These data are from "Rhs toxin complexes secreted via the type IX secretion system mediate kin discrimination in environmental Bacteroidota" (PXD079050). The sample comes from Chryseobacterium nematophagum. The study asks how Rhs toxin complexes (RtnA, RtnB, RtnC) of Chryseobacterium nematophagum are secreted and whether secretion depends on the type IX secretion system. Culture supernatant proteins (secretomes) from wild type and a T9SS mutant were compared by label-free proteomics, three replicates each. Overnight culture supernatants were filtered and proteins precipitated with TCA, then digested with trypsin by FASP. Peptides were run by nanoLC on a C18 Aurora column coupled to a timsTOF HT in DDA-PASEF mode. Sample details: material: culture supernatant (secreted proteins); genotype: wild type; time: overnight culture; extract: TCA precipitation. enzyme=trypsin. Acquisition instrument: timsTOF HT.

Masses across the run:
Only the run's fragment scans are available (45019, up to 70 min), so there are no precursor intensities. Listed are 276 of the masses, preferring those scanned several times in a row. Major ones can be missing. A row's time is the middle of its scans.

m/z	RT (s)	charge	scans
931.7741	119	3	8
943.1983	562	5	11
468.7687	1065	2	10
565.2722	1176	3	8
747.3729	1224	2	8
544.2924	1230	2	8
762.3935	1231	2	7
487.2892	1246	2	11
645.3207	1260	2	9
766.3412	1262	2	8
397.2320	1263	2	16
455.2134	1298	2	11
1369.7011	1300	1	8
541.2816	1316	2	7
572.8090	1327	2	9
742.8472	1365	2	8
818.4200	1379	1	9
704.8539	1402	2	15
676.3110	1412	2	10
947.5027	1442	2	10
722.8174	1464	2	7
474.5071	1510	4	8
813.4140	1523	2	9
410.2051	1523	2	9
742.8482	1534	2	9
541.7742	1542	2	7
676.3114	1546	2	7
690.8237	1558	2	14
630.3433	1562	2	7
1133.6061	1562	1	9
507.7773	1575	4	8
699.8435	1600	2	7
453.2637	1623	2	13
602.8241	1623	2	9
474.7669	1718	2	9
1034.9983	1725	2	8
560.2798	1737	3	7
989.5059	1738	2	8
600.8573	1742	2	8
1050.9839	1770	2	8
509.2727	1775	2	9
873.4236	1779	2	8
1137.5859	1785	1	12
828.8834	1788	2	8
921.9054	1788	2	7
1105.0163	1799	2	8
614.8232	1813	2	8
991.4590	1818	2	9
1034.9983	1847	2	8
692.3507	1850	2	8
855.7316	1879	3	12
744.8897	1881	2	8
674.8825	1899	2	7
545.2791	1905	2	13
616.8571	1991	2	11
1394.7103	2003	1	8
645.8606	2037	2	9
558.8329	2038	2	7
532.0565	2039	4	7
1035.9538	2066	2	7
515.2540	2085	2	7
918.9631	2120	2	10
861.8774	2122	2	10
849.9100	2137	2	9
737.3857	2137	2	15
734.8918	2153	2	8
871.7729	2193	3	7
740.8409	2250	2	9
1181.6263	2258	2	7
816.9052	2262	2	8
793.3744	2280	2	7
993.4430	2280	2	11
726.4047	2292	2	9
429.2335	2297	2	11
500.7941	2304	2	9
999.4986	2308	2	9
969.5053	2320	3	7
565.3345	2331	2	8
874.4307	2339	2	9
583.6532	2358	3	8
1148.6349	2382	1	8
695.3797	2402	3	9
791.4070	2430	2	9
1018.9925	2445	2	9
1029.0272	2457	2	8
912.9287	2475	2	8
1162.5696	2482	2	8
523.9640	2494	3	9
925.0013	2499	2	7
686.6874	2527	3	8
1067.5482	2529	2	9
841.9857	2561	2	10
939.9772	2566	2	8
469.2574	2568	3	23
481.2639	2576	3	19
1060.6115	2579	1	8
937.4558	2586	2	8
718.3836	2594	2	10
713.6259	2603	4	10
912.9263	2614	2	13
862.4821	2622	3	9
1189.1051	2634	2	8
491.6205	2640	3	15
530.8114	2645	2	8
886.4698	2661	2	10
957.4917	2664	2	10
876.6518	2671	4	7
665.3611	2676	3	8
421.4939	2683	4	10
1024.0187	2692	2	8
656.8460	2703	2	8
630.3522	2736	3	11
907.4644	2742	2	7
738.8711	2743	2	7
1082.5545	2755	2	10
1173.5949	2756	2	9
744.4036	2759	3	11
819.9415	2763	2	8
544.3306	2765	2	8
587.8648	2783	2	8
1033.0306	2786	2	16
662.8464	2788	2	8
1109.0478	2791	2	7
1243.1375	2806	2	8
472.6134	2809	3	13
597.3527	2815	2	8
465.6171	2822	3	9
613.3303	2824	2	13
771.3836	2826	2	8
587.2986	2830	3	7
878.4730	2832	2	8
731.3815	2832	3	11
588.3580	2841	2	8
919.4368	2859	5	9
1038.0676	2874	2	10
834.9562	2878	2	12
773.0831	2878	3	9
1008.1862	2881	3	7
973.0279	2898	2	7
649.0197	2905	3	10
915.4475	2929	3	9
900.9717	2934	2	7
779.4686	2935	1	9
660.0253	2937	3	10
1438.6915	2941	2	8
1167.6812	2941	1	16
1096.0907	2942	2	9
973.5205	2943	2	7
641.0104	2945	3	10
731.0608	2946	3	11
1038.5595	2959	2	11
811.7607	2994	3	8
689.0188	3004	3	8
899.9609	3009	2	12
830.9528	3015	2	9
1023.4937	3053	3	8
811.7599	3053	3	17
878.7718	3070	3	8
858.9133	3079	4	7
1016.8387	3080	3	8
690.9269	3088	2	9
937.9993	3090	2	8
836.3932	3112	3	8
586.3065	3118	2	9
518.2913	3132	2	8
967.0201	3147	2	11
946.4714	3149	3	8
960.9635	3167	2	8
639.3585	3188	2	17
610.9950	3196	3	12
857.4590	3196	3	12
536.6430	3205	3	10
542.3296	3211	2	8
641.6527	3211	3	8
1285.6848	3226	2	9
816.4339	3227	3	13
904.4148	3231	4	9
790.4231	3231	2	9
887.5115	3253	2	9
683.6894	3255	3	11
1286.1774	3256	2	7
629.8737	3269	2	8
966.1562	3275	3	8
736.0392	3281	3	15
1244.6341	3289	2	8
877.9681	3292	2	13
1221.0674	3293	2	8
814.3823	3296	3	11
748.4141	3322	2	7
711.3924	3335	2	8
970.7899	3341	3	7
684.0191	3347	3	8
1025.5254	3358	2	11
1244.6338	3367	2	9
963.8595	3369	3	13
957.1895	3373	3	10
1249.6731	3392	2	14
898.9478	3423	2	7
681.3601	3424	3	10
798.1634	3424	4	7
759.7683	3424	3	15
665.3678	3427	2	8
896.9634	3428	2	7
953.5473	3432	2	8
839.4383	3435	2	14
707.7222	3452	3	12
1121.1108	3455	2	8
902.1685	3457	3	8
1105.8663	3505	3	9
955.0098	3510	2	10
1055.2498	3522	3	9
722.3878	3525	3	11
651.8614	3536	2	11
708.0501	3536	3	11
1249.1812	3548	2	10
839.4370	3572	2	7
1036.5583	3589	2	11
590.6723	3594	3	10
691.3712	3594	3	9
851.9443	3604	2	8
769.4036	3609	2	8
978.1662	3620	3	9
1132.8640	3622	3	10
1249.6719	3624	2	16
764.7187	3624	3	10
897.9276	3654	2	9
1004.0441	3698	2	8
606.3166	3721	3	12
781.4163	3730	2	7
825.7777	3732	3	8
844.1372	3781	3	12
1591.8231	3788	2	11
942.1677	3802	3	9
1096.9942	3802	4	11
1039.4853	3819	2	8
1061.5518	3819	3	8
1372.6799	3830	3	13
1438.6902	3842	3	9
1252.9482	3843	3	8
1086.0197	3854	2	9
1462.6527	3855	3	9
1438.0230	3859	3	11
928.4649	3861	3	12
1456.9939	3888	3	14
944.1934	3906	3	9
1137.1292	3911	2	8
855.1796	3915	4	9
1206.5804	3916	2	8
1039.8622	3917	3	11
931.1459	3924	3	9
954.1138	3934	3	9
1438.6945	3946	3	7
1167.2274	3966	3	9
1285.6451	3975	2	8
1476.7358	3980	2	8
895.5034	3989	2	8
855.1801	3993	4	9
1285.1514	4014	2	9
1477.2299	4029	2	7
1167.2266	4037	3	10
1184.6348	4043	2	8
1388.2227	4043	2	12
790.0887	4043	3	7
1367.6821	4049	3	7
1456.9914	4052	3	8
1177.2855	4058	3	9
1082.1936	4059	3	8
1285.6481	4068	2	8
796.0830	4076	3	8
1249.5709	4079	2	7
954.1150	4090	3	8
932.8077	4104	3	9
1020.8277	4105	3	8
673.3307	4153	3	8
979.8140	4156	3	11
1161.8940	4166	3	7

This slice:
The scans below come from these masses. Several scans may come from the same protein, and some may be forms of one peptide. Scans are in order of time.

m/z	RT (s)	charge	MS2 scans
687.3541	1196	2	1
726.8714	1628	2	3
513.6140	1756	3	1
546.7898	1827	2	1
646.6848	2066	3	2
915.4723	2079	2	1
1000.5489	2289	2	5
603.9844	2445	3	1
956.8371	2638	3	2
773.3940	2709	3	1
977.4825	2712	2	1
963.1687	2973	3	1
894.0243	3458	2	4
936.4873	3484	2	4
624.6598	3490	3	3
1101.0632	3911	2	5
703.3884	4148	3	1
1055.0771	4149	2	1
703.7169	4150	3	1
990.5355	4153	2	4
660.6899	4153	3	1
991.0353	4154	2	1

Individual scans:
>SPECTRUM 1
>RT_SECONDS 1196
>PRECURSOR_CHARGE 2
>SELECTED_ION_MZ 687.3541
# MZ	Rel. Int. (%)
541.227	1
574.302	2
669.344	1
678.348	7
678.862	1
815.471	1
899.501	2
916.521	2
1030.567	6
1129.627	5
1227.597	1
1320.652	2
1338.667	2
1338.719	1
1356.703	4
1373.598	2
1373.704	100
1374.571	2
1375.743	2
ID: EDVNTKLQNANK
Conf.: firm, 99%
Could also be: none found
From: Uncharacterized protein (D1632_11715, A0A3M7L8K2)
Identified fragments: {"541.227": "b5-H2O+", "574.302": "y5+", "678.348": "precursor-H2O++", "815.471": "y7+", "899.501": "y8-NH3+", "916.521": "y8+", "1030.567": "y9+", "1129.627": "y10+", "1227.597": "b11+", "1373.704": "precursor+"}

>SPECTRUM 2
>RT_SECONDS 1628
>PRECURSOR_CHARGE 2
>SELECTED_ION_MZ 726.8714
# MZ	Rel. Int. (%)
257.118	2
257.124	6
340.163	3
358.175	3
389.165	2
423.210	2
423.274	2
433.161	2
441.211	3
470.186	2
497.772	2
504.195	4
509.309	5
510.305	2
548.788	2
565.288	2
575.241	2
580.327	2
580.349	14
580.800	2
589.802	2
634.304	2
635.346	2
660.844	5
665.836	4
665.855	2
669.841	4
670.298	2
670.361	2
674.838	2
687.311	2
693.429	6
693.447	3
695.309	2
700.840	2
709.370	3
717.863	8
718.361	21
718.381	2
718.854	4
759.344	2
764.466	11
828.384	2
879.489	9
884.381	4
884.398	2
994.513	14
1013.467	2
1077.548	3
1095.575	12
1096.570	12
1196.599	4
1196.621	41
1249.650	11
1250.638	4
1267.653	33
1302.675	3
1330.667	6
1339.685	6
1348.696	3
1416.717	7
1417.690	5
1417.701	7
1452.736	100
ID: NAATTN[+0.9840]DAIASFKK
Conf.: firm, 99%
Could also be: none found
From: Uncharacterized protein (D1632_11715, A0A3M7L8K2)
Identified fragments: {"257.124": "b3+", "340.163": "b4-H2O+", "358.175": "b4+", "389.165": "int(ATTN[+0.9840])", "441.211": "b5-H2O+", "497.772": "y9++", "509.309": "y4+", "580.349": "y5+", "589.802": "y11-H2O++", "660.844": "y13-H2O++", "669.841": "y13++", "693.429": "y6+", "717.863": "precursor-H2O++", "718.361": "precursor-NH3++", "764.466": "y7+", "879.489": "y8+", "994.513": "y9+", "1013.467": "b11-H2O+", "1077.548": "y10-H2O+", "1095.575": "y10+", "1096.570": "y10+ isotope", "1196.621": "y11+", "1249.650": "y12-H2O+", "1250.638": "y12-NH3+", "1267.653": "y12+", "1452.736": "precursor+"}

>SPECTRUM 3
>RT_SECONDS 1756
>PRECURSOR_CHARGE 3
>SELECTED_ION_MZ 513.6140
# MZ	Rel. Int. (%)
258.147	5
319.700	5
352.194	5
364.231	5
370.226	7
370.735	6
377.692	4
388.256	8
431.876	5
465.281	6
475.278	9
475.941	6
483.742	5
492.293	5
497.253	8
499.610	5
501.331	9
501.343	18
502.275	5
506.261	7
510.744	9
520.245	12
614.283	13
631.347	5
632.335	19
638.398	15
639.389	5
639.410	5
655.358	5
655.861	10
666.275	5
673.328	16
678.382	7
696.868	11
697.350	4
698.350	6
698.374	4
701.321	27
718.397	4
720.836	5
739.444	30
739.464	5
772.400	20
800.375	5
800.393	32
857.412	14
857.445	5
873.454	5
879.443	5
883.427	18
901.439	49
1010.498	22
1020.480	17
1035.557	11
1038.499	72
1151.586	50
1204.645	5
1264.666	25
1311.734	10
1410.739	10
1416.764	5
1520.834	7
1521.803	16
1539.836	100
ID: DLNRDSVTHIIQK
Conf.: firm, 99%
Could also be: none found
From: Nicotinamidase (D1632_11120, A0A3M7LFD1)
Identified fragments: {"258.147": "y2-NH3+", "319.700": "y5++", "370.226": "y6++", "388.256": "y3+", "465.281": "int(THII)", "492.293": "int(HIIQ)", "501.343": "y4+", "510.744": "b9-H2O++", "614.283": "b5+", "638.398": "y5+", "655.861": "y11++", "673.328": "a6+", "696.868": "b12++", "701.321": "b6+", "739.444": "y6+", "772.400": "a7+", "800.393": "b7+", "883.427": "b8-H2O+", "901.439": "b8+", "1010.498": "a9+", "1020.480": "b9-H2O+", "1038.499": "b9+", "1151.586": "b10+", "1264.666": "b11+"}

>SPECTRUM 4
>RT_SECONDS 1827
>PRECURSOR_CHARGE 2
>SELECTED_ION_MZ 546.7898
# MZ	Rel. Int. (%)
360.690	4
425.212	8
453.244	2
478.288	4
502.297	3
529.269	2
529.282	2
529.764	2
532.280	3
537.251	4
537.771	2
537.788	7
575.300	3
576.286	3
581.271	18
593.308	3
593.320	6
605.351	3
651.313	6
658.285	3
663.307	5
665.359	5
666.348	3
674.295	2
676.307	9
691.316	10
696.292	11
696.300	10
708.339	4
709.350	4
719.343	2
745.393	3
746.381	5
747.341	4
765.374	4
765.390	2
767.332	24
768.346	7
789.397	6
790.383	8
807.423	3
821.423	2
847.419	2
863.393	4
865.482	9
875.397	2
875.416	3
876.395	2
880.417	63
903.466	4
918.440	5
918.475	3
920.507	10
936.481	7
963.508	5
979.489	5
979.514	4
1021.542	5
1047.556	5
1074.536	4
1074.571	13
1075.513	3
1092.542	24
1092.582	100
ID: IVLADYQDR
Conf.: firm, 99%
Could also be: none found
From: Gliding motility protein (D1632_13405, A0A3M7LAW6)
Identified fragments: {"537.788": "precursor-H2O++", "581.271": "y4+", "696.292": "y5+", "767.332": "y6+", "863.393": "y7-NH3+", "880.417": "y7+", "918.440": "b8+", "979.489": "y8+"}

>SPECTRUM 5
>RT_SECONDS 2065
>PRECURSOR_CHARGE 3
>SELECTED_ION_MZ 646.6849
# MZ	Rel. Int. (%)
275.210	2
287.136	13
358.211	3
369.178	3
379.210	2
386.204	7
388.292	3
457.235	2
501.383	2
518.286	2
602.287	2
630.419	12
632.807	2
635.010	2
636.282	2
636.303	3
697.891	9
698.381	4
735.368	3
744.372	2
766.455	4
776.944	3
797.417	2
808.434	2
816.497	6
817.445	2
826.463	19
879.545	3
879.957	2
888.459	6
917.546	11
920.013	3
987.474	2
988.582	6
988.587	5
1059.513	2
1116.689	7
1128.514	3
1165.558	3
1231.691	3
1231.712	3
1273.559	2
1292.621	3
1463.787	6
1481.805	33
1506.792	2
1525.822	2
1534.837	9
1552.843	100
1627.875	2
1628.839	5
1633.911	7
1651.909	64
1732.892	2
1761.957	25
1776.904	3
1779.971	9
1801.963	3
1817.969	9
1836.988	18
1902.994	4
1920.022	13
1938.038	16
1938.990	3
ID: TGQVASYDKATWELLKK
Conf.: firm, 99%
Could also be: none found
From: Uncharacterized protein (D1632_11715, A0A3M7L8K2)
Identified fragments: {"275.210": "y2+", "287.136": "b3+", "358.211": "a4+", "369.178": "b4-NH3+", "386.204": "b4+", "388.292": "y3+", "457.235": "b5+", "501.383": "y4+", "630.419": "y5+", "697.891": "y11++", "816.497": "y6+", "817.445": "y14-H2O++", "826.463": "y14++", "917.546": "y7+", "988.582": "y8+", "1116.689": "y9+", "1231.712": "y10+", "1463.787": "y12-H2O+", "1481.805": "y12+", "1534.837": "y13-H2O+", "1552.843": "y13+", "1633.911": "y14-H2O+", "1651.909": "y14+", "1761.957": "y15-H2O+", "1779.971": "y15+", "1836.988": "y16+", "1938.038": "precursor+"}

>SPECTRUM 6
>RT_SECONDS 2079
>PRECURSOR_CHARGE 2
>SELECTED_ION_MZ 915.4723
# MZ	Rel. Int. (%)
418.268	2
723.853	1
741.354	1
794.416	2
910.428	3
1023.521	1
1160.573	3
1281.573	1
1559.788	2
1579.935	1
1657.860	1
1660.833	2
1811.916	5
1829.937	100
ID: TAAFDQKDYATSISLAK
Conf.: tentative, 60%
Could also be: none found
From: YaiO family outer membrane beta-barrel protein (yaiO, A0A3M7L7L2), if the peptide is right
Identified fragments: {"418.268": "y4+", "741.354": "b14-H2O++", "1281.573": "b12-H2O+", "1657.860": "y15+", "1829.937": "precursor+"}
Likely interfering peptide: GITINTAHIEYETVNR, charge 2, m/z 915.97; its peaks: y7+ 910.428, y9+ 1160.573, y13+ 1559.788, y14+ 1660.833

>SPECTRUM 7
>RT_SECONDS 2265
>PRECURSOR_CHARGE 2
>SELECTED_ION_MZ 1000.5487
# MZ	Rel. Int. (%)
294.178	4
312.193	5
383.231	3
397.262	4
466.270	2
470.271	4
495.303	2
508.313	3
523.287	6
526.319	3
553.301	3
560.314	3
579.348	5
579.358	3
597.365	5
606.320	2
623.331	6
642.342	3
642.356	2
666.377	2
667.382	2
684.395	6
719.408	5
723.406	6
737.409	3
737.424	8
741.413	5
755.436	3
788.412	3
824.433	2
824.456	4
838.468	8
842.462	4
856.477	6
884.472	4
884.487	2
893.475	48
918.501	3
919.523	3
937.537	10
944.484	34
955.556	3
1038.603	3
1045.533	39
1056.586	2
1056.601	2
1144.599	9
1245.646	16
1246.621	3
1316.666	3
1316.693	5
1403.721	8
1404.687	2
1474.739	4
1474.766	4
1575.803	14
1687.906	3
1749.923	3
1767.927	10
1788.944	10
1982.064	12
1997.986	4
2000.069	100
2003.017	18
ID: TIPLTASATVTPGETYHLK
Conf.: firm, 99%
Could also be: none found
From: Gliding motility protein (D1632_13405, A0A3M7LAW6)
Identified fragments: {"294.178": "b3-H2O+", "312.193": "b3+", "383.231": "int(PLTA)", "397.262": "y3+", "508.313": "b5-H2O+", "526.319": "b5+", "560.314": "y4+", "579.348": "b6-H2O+", "597.365": "b6+", "623.331": "y11++", "666.377": "b7-H2O+", "684.395": "b7+", "737.424": "b8-H2O+", "755.436": "b8+", "788.412": "y15++", "838.468": "b9-H2O+", "856.477": "b9+", "884.472": "y17-H2O++", "893.475": "y17++", "937.537": "b10-H2O+", "944.484": "y8+", "955.556": "b10+", "1038.603": "b11-H2O+", "1045.533": "y9+", "1056.586": "b11+", "1144.599": "y10+", "1245.646": "y11+", "1316.693": "y12+", "1403.721": "y13+", "1474.766": "y14+", "1575.803": "y15+", "1767.927": "y17-H2O+", "2000.069": "precursor+"}

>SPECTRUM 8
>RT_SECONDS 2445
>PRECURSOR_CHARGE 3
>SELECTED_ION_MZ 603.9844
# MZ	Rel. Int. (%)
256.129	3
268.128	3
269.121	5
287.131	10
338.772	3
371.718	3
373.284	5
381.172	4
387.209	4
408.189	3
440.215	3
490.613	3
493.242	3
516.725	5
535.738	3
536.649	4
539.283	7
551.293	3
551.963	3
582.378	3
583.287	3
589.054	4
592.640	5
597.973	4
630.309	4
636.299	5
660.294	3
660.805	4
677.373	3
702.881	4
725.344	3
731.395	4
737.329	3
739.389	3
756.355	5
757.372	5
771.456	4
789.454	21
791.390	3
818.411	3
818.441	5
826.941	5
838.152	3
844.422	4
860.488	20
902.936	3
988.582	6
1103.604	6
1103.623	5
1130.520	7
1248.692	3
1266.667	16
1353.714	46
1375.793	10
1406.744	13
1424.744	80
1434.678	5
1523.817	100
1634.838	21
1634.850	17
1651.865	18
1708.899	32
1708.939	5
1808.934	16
Relative to scan 5, the neutral mass is about 128.10 Da lighter. Recurring here: scan 5's b3+. Moved by the same mass: scan 5's y4+ to 373.284 (y3+ here), y7+ to 789.454 (y6+ here), y8+ to 860.488 (y7+ here), y9+ to 988.582 (y8+ here), y10+ to 1103.604 (y9+ here).
ID: TGQVASYDKATWELLK
Conf.: firm, 99%
Could also be: none found
From: Uncharacterized protein (D1632_11715, A0A3M7L8K2)
Identified fragments: {"269.121": "b3-H2O+", "287.131": "b3+", "373.284": "y3+", "440.215": "b5-NH3+", "551.293": "y14+++", "597.973": "precursor-H2O+++", "789.454": "y6+", "860.488": "y7+", "988.582": "y8+", "1103.604": "y9+", "1266.667": "y10+", "1353.714": "y11+", "1406.744": "y12-H2O+", "1424.744": "y12+", "1523.817": "y13+", "1634.838": "y14-NH3+", "1651.865": "y14+", "1708.899": "y15+"}

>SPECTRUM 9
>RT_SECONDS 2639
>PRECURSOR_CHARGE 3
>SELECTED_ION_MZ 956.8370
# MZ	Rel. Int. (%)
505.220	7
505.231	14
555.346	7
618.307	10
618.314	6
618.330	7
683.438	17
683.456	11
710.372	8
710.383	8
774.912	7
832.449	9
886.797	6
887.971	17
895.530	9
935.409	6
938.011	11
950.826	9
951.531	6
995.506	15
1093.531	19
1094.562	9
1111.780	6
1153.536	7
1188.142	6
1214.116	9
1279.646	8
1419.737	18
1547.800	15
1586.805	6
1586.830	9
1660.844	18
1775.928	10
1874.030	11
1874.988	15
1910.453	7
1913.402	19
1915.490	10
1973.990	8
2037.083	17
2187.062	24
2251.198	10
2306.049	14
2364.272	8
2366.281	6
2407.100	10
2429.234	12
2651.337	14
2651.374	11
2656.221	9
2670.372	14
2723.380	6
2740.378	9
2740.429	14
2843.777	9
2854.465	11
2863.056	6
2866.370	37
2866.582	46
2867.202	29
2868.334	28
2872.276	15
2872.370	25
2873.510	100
ID: KAIELKPDMANAHQNLVYTIIGDDAK
Conf.: firm, 99%
Could also be: none found
From: Uncharacterized protein (D1632_11715, A0A3M7L8K2)
Identified fragments: {"505.220": "y5+", "555.346": "b5+", "618.307": "y6+", "683.438": "b6+", "710.372": "b13++", "832.449": "y8+", "887.971": "b16++", "895.530": "b8+", "950.826": "precursor-H2O+++", "995.506": "y9+", "1093.531": "y20++", "1094.562": "y10+", "1214.116": "y22++", "1419.737": "b13+", "1547.800": "b14+", "1586.805": "y14+", "1874.030": "b17+", "1973.990": "y18+", "2037.083": "b18+", "2251.198": "b20+", "2364.272": "b21+", "2651.337": "b24+", "2723.380": "y25-NH3+", "2740.378": "y25+"}

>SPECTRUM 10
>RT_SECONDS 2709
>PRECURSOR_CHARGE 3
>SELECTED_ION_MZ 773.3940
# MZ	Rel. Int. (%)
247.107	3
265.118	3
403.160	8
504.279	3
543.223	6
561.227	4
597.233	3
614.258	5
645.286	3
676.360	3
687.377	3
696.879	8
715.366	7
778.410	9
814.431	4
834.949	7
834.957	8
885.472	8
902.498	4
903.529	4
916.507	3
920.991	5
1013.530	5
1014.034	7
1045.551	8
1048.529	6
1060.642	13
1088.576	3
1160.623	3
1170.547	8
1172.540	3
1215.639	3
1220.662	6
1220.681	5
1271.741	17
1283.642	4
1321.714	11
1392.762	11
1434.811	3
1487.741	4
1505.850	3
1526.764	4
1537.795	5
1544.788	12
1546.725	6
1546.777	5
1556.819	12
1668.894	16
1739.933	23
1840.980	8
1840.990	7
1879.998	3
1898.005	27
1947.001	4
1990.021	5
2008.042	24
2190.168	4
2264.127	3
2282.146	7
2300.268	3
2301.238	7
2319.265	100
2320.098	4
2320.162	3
ID: EYQGTALYATGNTDKFLANLK
Conf.: good, 90%
Could also be: none found
From: Uncharacterized protein (D1632_11715, A0A3M7L8K2)
Identified fragments: {"265.118": "a2+", "403.160": "b3-H2O+", "504.279": "int(DKFL)", "561.227": "b5-H2O+", "696.879": "y13++", "778.410": "y14++", "834.949": "y15++", "920.991": "y17++", "1013.530": "y19++", "1014.034": "y19++ isotope", "1220.662": "y11+", "1321.714": "y12+", "1392.762": "y13+", "1537.795": "y14-H2O+", "1668.894": "y15+", "1739.933": "y16+", "1840.980": "y17+", "1879.998": "y18-H2O+", "1898.005": "y18+", "2008.042": "y19-H2O+"}

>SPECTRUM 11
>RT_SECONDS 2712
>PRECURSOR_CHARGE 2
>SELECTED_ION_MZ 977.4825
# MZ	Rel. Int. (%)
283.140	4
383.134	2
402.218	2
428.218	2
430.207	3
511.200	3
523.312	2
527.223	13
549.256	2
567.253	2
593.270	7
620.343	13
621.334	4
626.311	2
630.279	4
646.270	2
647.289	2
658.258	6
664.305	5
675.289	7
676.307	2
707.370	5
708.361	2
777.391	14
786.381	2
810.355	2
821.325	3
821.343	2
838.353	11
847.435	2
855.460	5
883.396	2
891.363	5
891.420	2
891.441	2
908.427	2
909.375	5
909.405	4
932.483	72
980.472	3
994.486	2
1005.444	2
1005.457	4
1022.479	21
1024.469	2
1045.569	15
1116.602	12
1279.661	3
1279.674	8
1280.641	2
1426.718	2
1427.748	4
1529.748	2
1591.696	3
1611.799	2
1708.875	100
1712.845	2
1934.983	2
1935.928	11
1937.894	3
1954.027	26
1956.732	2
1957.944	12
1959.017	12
ID: MNPGQFYALPQSPQTFK
Conf.: firm, 99%
Could also be: none found
From: Aspartate--tRNA ligase (aspS, A0A3M7L5V3)
Identified fragments: {"283.140": "int(PGQ)", "383.134": "b4-NH3+", "430.207": "int(PGQF)", "511.200": "b5-NH3+", "593.270": "int(PGQFY)", "620.343": "y5+", "658.258": "b6-NH3+", "664.305": "int(PGQFYA)", "675.289": "b6+", "707.370": "y6+", "810.355": "a7+", "821.325": "b7-NH3+", "838.353": "b7+", "909.405": "b8+", "932.483": "y8+", "994.486": "a9+", "1005.444": "b9-NH3+", "1022.479": "b9+", "1045.569": "y9+", "1116.602": "y10+", "1279.674": "y11+", "1426.718": "y12+", "1611.799": "y14+", "1708.875": "y15+"}

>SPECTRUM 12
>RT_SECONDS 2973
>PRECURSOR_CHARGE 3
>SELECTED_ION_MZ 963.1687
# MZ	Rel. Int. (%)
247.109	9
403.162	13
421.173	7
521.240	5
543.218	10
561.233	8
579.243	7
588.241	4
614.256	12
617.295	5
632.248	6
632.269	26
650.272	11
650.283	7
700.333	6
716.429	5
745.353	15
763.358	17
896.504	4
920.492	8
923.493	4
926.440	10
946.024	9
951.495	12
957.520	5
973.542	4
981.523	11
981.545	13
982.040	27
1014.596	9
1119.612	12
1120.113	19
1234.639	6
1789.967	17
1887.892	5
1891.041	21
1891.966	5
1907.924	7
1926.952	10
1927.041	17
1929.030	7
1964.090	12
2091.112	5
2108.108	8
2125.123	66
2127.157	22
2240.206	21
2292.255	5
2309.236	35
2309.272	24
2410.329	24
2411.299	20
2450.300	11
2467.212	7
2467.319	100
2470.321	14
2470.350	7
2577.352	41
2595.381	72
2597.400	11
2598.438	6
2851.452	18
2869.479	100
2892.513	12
Compared with scan 10, the neutral mass is about 569.32 Da heavier. Shifted by that mass, divided by the ion's charge: scan 10's y11+ to 1789.967 (y16+ here), y12+ to 1891.041 (y17+ here), y13++ to 981.545 (y18++ here), y15++ to 1119.612 (y20++ here), y16+ to 2309.236 (y21+ here).
ID: EYQGTALYATGNTDKFLANLKEQLAK
Conf.: good, 90%
Could also be: none found
From: Uncharacterized protein (D1632_11715, A0A3M7L8K2)
Identified fragments: {"403.162": "b3-H2O+", "421.173": "b3+", "561.233": "b5-H2O+", "579.243": "b5+", "632.269": "b6-H2O+", "650.283": "b6+", "716.429": "y6+", "745.353": "b7-H2O+", "763.358": "b7+", "926.440": "b8+", "946.024": "y17++", "981.545": "y18++", "982.040": "y18++ isotope", "1014.596": "y9+", "1119.612": "y20++", "1120.113": "y20++ isotope", "1789.967": "y16+", "1891.041": "y17+", "1926.952": "b18-H2O+", "2108.108": "y19-NH3+", "2125.123": "y19+", "2292.255": "y21-NH3+", "2309.236": "y21+", "2410.329": "y22+", "2450.300": "y23-NH3+", "2467.319": "y23+", "2577.352": "y24-H2O+", "2595.381": "y24+"}

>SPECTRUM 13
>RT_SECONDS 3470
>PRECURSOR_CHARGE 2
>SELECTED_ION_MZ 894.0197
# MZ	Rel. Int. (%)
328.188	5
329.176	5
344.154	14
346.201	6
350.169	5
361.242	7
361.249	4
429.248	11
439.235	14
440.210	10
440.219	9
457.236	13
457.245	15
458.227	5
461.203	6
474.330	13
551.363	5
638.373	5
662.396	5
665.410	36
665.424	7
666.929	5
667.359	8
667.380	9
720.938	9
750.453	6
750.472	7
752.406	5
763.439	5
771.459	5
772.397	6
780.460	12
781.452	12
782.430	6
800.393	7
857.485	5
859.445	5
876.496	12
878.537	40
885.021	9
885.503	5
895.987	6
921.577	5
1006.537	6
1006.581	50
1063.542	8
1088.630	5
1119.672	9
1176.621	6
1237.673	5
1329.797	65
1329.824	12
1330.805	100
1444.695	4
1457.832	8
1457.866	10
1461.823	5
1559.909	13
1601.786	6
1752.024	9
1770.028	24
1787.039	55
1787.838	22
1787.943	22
ID: no confident match

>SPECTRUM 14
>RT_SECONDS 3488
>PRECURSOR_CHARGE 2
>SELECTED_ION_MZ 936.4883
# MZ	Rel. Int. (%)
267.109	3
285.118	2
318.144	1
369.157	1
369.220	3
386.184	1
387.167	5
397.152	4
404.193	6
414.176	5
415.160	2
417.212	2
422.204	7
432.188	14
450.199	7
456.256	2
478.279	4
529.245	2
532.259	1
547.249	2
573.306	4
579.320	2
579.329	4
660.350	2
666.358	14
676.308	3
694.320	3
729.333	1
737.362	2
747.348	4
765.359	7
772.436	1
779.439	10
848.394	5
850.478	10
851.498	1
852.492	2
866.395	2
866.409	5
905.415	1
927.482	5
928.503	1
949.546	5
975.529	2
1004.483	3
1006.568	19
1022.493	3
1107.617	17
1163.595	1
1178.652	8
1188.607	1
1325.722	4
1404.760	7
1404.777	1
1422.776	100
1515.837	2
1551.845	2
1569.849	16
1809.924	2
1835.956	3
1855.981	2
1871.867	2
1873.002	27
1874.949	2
ID: GGTSFPFATGVALSTGFVR
Conf.: firm, 99%
Could also be: none found
From: Gliding motility protein (D1632_13405, A0A3M7LAW6)
Identified fragments: {"285.118": "b4-H2O+", "417.212": "int(PFAT)", "422.204": "a5+", "432.188": "b5-H2O+", "450.199": "b5+", "478.279": "y4+", "529.245": "b6-H2O+", "547.249": "b6+", "573.306": "int(PFATGV)", "579.329": "y5+", "666.358": "y6+", "676.308": "b7-H2O+", "694.320": "b7+", "737.362": "a8+", "747.348": "b8-H2O+", "765.359": "b8+", "779.439": "y7+", "848.394": "b9-H2O+", "850.478": "y8+", "866.409": "b9+", "905.415": "b10-H2O+", "927.482": "precursor-H2O++", "949.546": "y9+", "1004.483": "b11-H2O+", "1006.568": "y10+", "1022.493": "b11+", "1107.617": "y11+", "1178.652": "y12+", "1188.607": "b13-H2O+", "1325.722": "y13+", "1404.760": "y14-H2O+", "1422.776": "y14+", "1551.845": "y15-H2O+", "1569.849": "y15+"}

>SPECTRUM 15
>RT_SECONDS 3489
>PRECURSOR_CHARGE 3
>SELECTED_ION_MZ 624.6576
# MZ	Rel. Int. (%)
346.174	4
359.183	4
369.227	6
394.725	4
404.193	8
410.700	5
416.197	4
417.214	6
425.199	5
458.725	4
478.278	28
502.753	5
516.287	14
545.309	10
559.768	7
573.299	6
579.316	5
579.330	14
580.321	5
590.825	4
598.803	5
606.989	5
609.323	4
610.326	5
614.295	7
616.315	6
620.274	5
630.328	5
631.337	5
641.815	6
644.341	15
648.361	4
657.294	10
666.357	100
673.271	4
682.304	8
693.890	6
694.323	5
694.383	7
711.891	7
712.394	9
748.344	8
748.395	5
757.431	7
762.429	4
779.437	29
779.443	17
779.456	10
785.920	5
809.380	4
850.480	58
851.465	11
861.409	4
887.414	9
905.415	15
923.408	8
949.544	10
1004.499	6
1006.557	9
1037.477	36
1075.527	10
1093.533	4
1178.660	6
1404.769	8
The same neutral mass as scan 14, at another charge and at about the same time. The peaks in common include that scan's y4+, y5+, y6+, y7+, y8+, y9+, y10+ and y12+.
ID: GGTSFPFATGVALSTGFVR
Conf.: firm, 99%
Could also be: none found
From: Gliding motility protein (D1632_13405, A0A3M7LAW6)
Identified fragments: {"417.214": "int(PFAT)", "478.278": "y4+", "545.309": "y11-H2O++", "579.330": "y5+", "666.357": "y6+", "694.323": "b7+", "711.891": "y14++", "712.394": "y14++ isotope", "779.443": "y7+", "850.480": "y8+", "905.415": "b10-H2O+", "949.544": "y9+", "1004.499": "b11-H2O+", "1006.557": "y10+", "1075.527": "b12-H2O+", "1093.533": "b12+", "1178.660": "y12+", "1404.769": "y14-H2O+"}

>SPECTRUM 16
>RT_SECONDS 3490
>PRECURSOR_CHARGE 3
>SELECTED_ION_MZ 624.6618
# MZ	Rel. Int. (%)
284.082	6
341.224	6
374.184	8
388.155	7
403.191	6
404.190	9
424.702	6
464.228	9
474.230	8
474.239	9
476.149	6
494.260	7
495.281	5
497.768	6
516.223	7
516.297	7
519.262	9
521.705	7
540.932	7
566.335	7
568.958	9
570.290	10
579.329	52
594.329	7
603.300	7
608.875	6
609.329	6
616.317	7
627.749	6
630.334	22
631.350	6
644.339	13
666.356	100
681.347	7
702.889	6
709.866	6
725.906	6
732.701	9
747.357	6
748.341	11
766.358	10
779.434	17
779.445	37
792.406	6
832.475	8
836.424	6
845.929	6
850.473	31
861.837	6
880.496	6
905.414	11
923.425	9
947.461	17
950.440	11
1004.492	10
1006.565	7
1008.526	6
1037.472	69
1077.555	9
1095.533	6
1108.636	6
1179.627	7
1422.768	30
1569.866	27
Same neutral mass as scan 14, at another charge and at about the same time. Recurring here: scan 14's y5+, y6+, y7+, y8+, y10+, y14+ and y15+.
ID: GGTSFPFATGVALSTGFVR
Conf.: good, 90%
Could also be: none found
From: Gliding motility protein (D1632_13405, A0A3M7LAW6)
Identified fragments: {"495.281": "y10-NH3++", "579.329": "y5+", "666.356": "y6+", "702.889": "y14-H2O++", "747.357": "b8-H2O+", "779.445": "y7+", "832.475": "y8-H2O+", "850.473": "y8+", "905.414": "b10-H2O+", "923.425": "b10+", "1004.492": "b11-H2O+", "1006.565": "y10+", "1422.768": "y14+", "1569.866": "y15+"}

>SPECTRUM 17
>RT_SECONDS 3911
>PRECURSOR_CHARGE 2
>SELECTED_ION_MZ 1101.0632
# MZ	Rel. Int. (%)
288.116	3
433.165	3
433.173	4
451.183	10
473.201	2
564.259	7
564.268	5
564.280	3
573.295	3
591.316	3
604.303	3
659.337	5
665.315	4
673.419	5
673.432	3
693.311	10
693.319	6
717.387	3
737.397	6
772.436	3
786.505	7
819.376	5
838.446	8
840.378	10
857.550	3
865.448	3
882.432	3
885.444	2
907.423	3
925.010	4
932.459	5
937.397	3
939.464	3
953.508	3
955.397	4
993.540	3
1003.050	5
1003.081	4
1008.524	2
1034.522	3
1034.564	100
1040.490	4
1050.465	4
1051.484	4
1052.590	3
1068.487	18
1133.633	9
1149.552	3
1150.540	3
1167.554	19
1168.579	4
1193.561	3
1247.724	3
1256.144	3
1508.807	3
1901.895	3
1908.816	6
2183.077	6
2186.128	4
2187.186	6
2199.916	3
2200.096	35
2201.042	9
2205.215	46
ID: DATYIEFDLVPVTNTISFR
Conf.: firm, 99%
Could also be: none found
From: Gliding motility protein (D1632_13405, A0A3M7LAW6)
Identified fragments: {"288.116": "b3+", "433.173": "b4-H2O+", "451.183": "b4+", "564.268": "b5+", "665.315": "a6+", "693.311": "b6+", "737.397": "y6+", "838.446": "y7+", "840.378": "b7+", "937.397": "b8-H2O+", "955.397": "b8+", "1034.564": "y9+", "1040.490": "a9+", "1050.465": "b9-H2O+", "1068.487": "b9+", "1133.633": "y10+", "1149.552": "b10-H2O+", "1167.554": "b10+", "1508.807": "y13+"}

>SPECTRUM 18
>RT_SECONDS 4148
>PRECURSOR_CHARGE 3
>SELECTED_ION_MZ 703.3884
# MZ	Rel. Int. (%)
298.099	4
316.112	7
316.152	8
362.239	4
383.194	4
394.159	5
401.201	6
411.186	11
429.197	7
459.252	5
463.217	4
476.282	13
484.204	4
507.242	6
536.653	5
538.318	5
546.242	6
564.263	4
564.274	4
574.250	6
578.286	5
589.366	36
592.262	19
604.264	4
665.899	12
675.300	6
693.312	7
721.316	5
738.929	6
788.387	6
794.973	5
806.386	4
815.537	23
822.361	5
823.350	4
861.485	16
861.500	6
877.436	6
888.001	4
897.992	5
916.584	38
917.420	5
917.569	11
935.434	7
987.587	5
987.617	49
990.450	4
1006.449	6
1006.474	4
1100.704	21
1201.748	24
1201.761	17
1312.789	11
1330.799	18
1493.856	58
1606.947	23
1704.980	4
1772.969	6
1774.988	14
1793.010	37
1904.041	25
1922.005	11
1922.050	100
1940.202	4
ID: SVEADLYETLATLLLNSKK
Conf.: firm, 99%
Could also be: none found
From: Uncharacterized protein (D1632_11715, A0A3M7L8K2)
Identified fragments: {"316.112": "int(EAD)", "316.152": "b3+", "362.239": "y3+", "394.159": "int(YET)", "429.197": "int(EADL)", "459.252": "y4-NH3+", "463.217": "int(ADLY)", "476.282": "y4+", "484.204": "b5-H2O+", "507.242": "int(LYET)", "589.366": "y5+", "665.899": "y12++", "738.929": "y13-NH3++", "794.973": "y14-H2O++", "815.537": "y7+", "861.485": "y15++", "888.001": "y16-H2O++", "916.584": "y8+", "987.617": "y9+", "990.450": "b9-H2O+", "1100.704": "y10+", "1201.748": "y11+", "1312.789": "y12-H2O+", "1330.799": "y12+", "1493.856": "y13+", "1606.947": "y14+", "1774.988": "y16-H2O+", "1793.010": "y16+", "1904.041": "y17-H2O+", "1922.050": "y17+"}

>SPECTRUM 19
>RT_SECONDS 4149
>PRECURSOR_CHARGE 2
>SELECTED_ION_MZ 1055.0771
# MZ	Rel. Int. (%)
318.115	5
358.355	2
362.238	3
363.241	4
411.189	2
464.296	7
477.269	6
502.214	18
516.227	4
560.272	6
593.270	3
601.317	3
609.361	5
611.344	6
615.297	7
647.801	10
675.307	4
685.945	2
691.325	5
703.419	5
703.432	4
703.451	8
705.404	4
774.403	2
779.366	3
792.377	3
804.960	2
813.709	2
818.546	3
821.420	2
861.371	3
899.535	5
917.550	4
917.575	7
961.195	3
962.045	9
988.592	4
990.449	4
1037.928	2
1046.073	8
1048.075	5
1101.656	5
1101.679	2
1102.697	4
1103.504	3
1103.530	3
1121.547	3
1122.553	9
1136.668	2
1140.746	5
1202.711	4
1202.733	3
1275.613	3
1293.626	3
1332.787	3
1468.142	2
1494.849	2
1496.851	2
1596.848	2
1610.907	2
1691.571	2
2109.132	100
Relative to scan 18, the neutral mass is about 1.00 Da heavier. Shared peaks include scan 18's y3+. Moved by the same mass: scan 18's y4+ to 477.269, y8+ to 917.575, y9+ to 988.592, y10+ to 1101.679, y11+ to 1202.733.
ID: SVEADLYETLATLLLN[+0.9840]SKK
Conf.: firm, 98%
Could also be: none found
From: Uncharacterized protein (D1632_11715, A0A3M7L8K2)
Identified fragments: {"362.238": "y3+", "477.269": "y4+", "502.214": "b5+", "615.297": "b6+", "703.432": "y6+", "917.575": "y8+", "988.592": "y9+", "990.449": "b9-H2O+", "1046.073": "precursor-H2O++", "1101.679": "y10+", "1103.530": "b10-H2O+", "1121.547": "b10+", "1202.733": "y11+", "1275.613": "b12-H2O+", "1293.626": "b12+", "1494.849": "y13+", "2109.132": "precursor+"}

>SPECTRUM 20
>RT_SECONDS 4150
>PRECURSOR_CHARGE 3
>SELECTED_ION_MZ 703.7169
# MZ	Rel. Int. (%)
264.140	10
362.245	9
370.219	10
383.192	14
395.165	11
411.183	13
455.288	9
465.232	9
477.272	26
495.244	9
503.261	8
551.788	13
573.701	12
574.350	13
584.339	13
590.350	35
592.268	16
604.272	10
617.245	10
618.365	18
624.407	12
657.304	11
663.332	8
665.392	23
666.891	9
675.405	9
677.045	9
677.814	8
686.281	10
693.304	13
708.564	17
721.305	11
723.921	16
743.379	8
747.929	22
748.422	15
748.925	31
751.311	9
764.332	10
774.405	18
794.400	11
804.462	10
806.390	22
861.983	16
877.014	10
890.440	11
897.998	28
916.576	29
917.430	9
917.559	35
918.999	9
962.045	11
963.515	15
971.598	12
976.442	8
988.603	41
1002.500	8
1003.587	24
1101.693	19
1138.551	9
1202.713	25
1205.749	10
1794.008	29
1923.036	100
The same neutral mass as scan 19, in a different charge state and at about the same time. Recurring here: that scan's y3+, y4+, y8+, y9+, y10+ and y11+.
ID: SVEADLYETLATLLLN[+0.9840]SKK
Conf.: firm, 98%
Could also be: none found
From: Uncharacterized protein (D1632_11715, A0A3M7L8K2)
Identified fragments: {"362.245": "y3+", "455.288": "int(LLLN[+0.9840])", "477.272": "y4+", "590.350": "y5+", "747.929": "y13++", "804.462": "y14++", "861.983": "y15++", "917.559": "y8+", "988.603": "y9+", "1101.693": "y10+", "1202.713": "y11+", "1794.008": "y16+", "1923.036": "y17+"}

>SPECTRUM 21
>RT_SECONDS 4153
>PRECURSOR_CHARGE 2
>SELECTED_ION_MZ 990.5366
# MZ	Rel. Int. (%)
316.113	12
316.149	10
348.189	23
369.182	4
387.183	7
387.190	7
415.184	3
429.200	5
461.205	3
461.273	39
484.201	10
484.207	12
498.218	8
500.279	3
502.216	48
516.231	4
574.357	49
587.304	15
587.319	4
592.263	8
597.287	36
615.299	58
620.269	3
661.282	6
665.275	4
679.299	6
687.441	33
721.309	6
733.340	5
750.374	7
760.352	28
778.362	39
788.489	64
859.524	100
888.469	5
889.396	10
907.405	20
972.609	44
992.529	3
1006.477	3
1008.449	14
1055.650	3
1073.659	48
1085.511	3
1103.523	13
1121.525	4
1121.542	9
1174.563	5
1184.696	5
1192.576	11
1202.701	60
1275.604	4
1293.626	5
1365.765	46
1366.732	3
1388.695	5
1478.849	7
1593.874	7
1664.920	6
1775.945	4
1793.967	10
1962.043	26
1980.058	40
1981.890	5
Compared with scan 18, this peptide measures about 128.08 Da lighter. Shared peaks include that scan's b3+. Shifted by that mass: scan 18's y4+ to 348.189 (y3+ here), y5+ to 461.273 (y4+ here), y7+ to 687.441 (y6+ here), y8+ to 788.489 (y7+ here), y9+ to 859.524 (y8+ here).
ID: SVEADLYETLATLLLNSK
Conf.: firm, 99%
Could also be: none found
From: Uncharacterized protein (D1632_11715, A0A3M7L8K2)
Identified fragments: {"316.113": "int(EAD)", "316.149": "b3+", "348.189": "y3+", "387.190": "b4+", "415.184": "int(VEAD)", "429.200": "int(EADL)", "461.273": "y4+", "484.201": "b5-H2O+", "502.216": "b5+", "574.357": "y5+", "587.304": "a6+", "597.287": "b6-H2O+", "615.299": "b6+", "687.441": "y6+", "760.352": "b7-H2O+", "778.362": "b7+", "788.489": "y7+", "859.524": "y8+", "888.469": "y16-H2O++", "889.396": "b8-H2O+", "907.405": "b8+", "972.609": "y9+", "1008.449": "b9+", "1055.650": "y10-H2O+", "1073.659": "y10+", "1103.523": "b10-H2O+", "1121.542": "b10+", "1174.563": "b11-H2O+", "1184.696": "y11-H2O+", "1192.576": "b11+", "1202.701": "y11+", "1275.604": "b12-H2O+", "1293.626": "b12+", "1365.765": "y12+", "1388.695": "b13-H2O+", "1478.849": "y13+", "1593.874": "y14+", "1664.920": "y15+", "1775.945": "y16-H2O+", "1793.967": "y16+", "1980.058": "precursor+"}

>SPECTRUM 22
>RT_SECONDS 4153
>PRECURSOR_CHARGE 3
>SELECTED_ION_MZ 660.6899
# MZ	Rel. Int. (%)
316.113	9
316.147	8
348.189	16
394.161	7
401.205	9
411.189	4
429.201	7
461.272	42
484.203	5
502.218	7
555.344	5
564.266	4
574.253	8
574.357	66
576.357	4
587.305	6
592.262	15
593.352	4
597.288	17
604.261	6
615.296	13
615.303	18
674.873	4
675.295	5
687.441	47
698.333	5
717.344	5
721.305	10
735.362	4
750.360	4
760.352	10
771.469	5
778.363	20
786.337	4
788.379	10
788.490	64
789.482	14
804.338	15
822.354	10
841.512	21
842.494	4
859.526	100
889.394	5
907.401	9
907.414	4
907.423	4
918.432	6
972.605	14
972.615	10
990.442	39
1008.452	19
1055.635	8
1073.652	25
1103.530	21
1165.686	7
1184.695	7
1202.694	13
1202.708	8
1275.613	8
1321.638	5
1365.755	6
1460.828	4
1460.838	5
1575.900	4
The same neutral mass as scan 21, at another charge and at about the same time. Recurring here: that scan's y5+, y6+, y7+, y8+, y9+, y10+, y11+ and y12+.
ID: SVEADLYETLATLLLNSK
Conf.: firm, 99%
Could also be: none found
From: Uncharacterized protein (D1632_11715, A0A3M7L8K2)
Identified fragments: {"316.113": "int(EAD)", "316.147": "b3+", "348.189": "y3+", "394.161": "int(YET)", "429.201": "int(EADL)", "461.272": "y4+", "484.203": "b5-H2O+", "502.218": "b5+", "574.357": "y5+", "587.305": "a6+", "597.288": "b6-H2O+", "615.296": "b6+", "674.873": "y12-NH3++", "687.441": "y6+", "760.352": "b7-H2O+", "771.469": "y7-NH3+", "778.363": "b7+", "788.490": "y7+", "841.512": "y8-H2O+", "842.494": "y8-NH3+", "859.526": "y8+", "889.394": "b8-H2O+", "907.401": "b8+", "972.605": "y9+", "990.442": "b9-H2O+", "1008.452": "b9+", "1055.635": "y10-H2O+", "1073.652": "y10+", "1103.530": "b10-H2O+", "1184.695": "y11-H2O+", "1202.694": "y11+", "1275.613": "b12-H2O+", "1365.755": "y12+", "1460.838": "y13-H2O+"}

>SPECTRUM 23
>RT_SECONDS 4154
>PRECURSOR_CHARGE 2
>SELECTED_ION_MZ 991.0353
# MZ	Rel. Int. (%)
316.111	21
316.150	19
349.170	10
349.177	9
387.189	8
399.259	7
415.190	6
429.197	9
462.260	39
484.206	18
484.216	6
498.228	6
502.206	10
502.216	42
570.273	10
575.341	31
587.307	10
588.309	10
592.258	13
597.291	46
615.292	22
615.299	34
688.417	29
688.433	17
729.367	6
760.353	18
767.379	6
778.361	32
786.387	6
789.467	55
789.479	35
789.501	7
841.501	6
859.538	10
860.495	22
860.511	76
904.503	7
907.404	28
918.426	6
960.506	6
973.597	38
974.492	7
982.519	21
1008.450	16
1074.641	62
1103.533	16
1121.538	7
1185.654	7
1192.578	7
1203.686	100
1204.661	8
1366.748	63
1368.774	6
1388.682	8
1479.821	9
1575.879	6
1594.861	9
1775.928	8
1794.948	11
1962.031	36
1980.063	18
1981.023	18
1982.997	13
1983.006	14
Against scan 21, the neutral mass is about 1.00 Da heavier. Recurring here: that scan's b4+, b5+, b6+, b7+, b8+, b9+, b10+ and b11+. Shifted by that mass: that scan's y4+ to 462.260, y5+ to 575.341, y7+ to 789.467, y8+ to 860.511, y9+ to 973.597.
ID: SVEADLYETLATLLLN[+0.9840]SK
Conf.: good, 85%
Could also be: none found
From: Uncharacterized protein (D1632_11715, A0A3M7L8K2)
Identified fragments: {"316.150": "b3+", "349.170": "y3+", "387.189": "b4+", "399.259": "int(LATL)", "429.197": "int(EADL)", "462.260": "y4+", "484.206": "b5-H2O+", "502.216": "b5+", "575.341": "y5+", "587.307": "a6+", "597.291": "b6-H2O+", "615.299": "b6+", "688.417": "y6+", "760.353": "b7-H2O+", "778.361": "b7+", "789.467": "y7+", "860.511": "y8+", "907.404": "b8+", "973.597": "y9+", "982.519": "precursor-NH3++", "1008.450": "b9+", "1074.641": "y10+", "1103.533": "b10-H2O+", "1121.538": "b10+", "1192.578": "b11+", "1203.686": "y11+", "1366.748": "y12+", "1388.682": "b13-H2O+", "1479.821": "y13+", "1594.861": "y14+", "1794.948": "y16+"}

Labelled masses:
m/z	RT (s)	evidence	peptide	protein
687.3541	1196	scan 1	EDVNTKLQNANK	Uncharacterized protein (A0A3M7L8K2)
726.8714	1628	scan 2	NAATTN[+0.9840]DAIASFKK	Uncharacterized protein (A0A3M7L8K2)
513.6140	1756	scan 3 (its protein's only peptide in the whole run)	DLNRDSVTHIIQK	Nicotinamidase (A0A3M7LFD1) (rests on one peptide)
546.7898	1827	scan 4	IVLADYQDR	Gliding motility protein (A0A3M7LAW6)
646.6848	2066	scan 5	TGQVASYDKATWELLKK	Uncharacterized protein (A0A3M7L8K2)
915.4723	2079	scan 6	TAAFDQKDYATSISLAK (uncertain)	yaiO, if the peptide is right
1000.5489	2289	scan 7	TIPLTASATVTPGETYHLK	Gliding motility protein (A0A3M7LAW6)
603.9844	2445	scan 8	TGQVASYDKATWELLK	Uncharacterized protein (A0A3M7L8K2)
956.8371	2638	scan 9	KAIELKPDMANAHQNLVYTIIGDDAK	Uncharacterized protein (A0A3M7L8K2)
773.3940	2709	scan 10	EYQGTALYATGNTDKFLANLK	Uncharacterized protein (A0A3M7L8K2)
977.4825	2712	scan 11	MNPGQFYALPQSPQTFK	aspS
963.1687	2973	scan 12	EYQGTALYATGNTDKFLANLKEQLAK	Uncharacterized protein (A0A3M7L8K2)
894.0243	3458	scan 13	not assigned	-
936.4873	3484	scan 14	GGTSFPFATGVALSTGFVR	Gliding motility protein (A0A3M7LAW6)
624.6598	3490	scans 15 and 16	GGTSFPFATGVALSTGFVR	Gliding motility protein (A0A3M7LAW6)
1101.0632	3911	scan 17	DATYIEFDLVPVTNTISFR	Gliding motility protein (A0A3M7LAW6)
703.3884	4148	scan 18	SVEADLYETLATLLLNSKK	Uncharacterized protein (A0A3M7L8K2)
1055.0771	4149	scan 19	SVEADLYETLATLLLN[+0.9840]SKK	Uncharacterized protein (A0A3M7L8K2)
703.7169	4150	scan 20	SVEADLYETLATLLLN[+0.9840]SKK	Uncharacterized protein (A0A3M7L8K2)
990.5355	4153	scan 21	SVEADLYETLATLLLNSK	Uncharacterized protein (A0A3M7L8K2)
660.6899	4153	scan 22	SVEADLYETLATLLLNSK	Uncharacterized protein (A0A3M7L8K2)
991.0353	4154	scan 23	SVEADLYETLATLLLN[+0.9840]SK	Uncharacterized protein (A0A3M7L8K2)

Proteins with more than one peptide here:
- Scans 1, 2, 5, 8, 9, 10, 12, 18, 19, 20, 21, 22 and 23: 9 peptides of Uncharacterized protein (D1632_11715, A0A3M7L8K2). These scans cover residues 21-32, 110-126, 141-159, 182-207 and 225-263 of its 343 residues.
- Scans 4, 7, 14, 15, 16 and 17: 4 peptides of Gliding motility protein (D1632_13405, A0A3M7LAW6). These scans cover residues 104-122, 157-175 and 260-287 of its 1199 residues.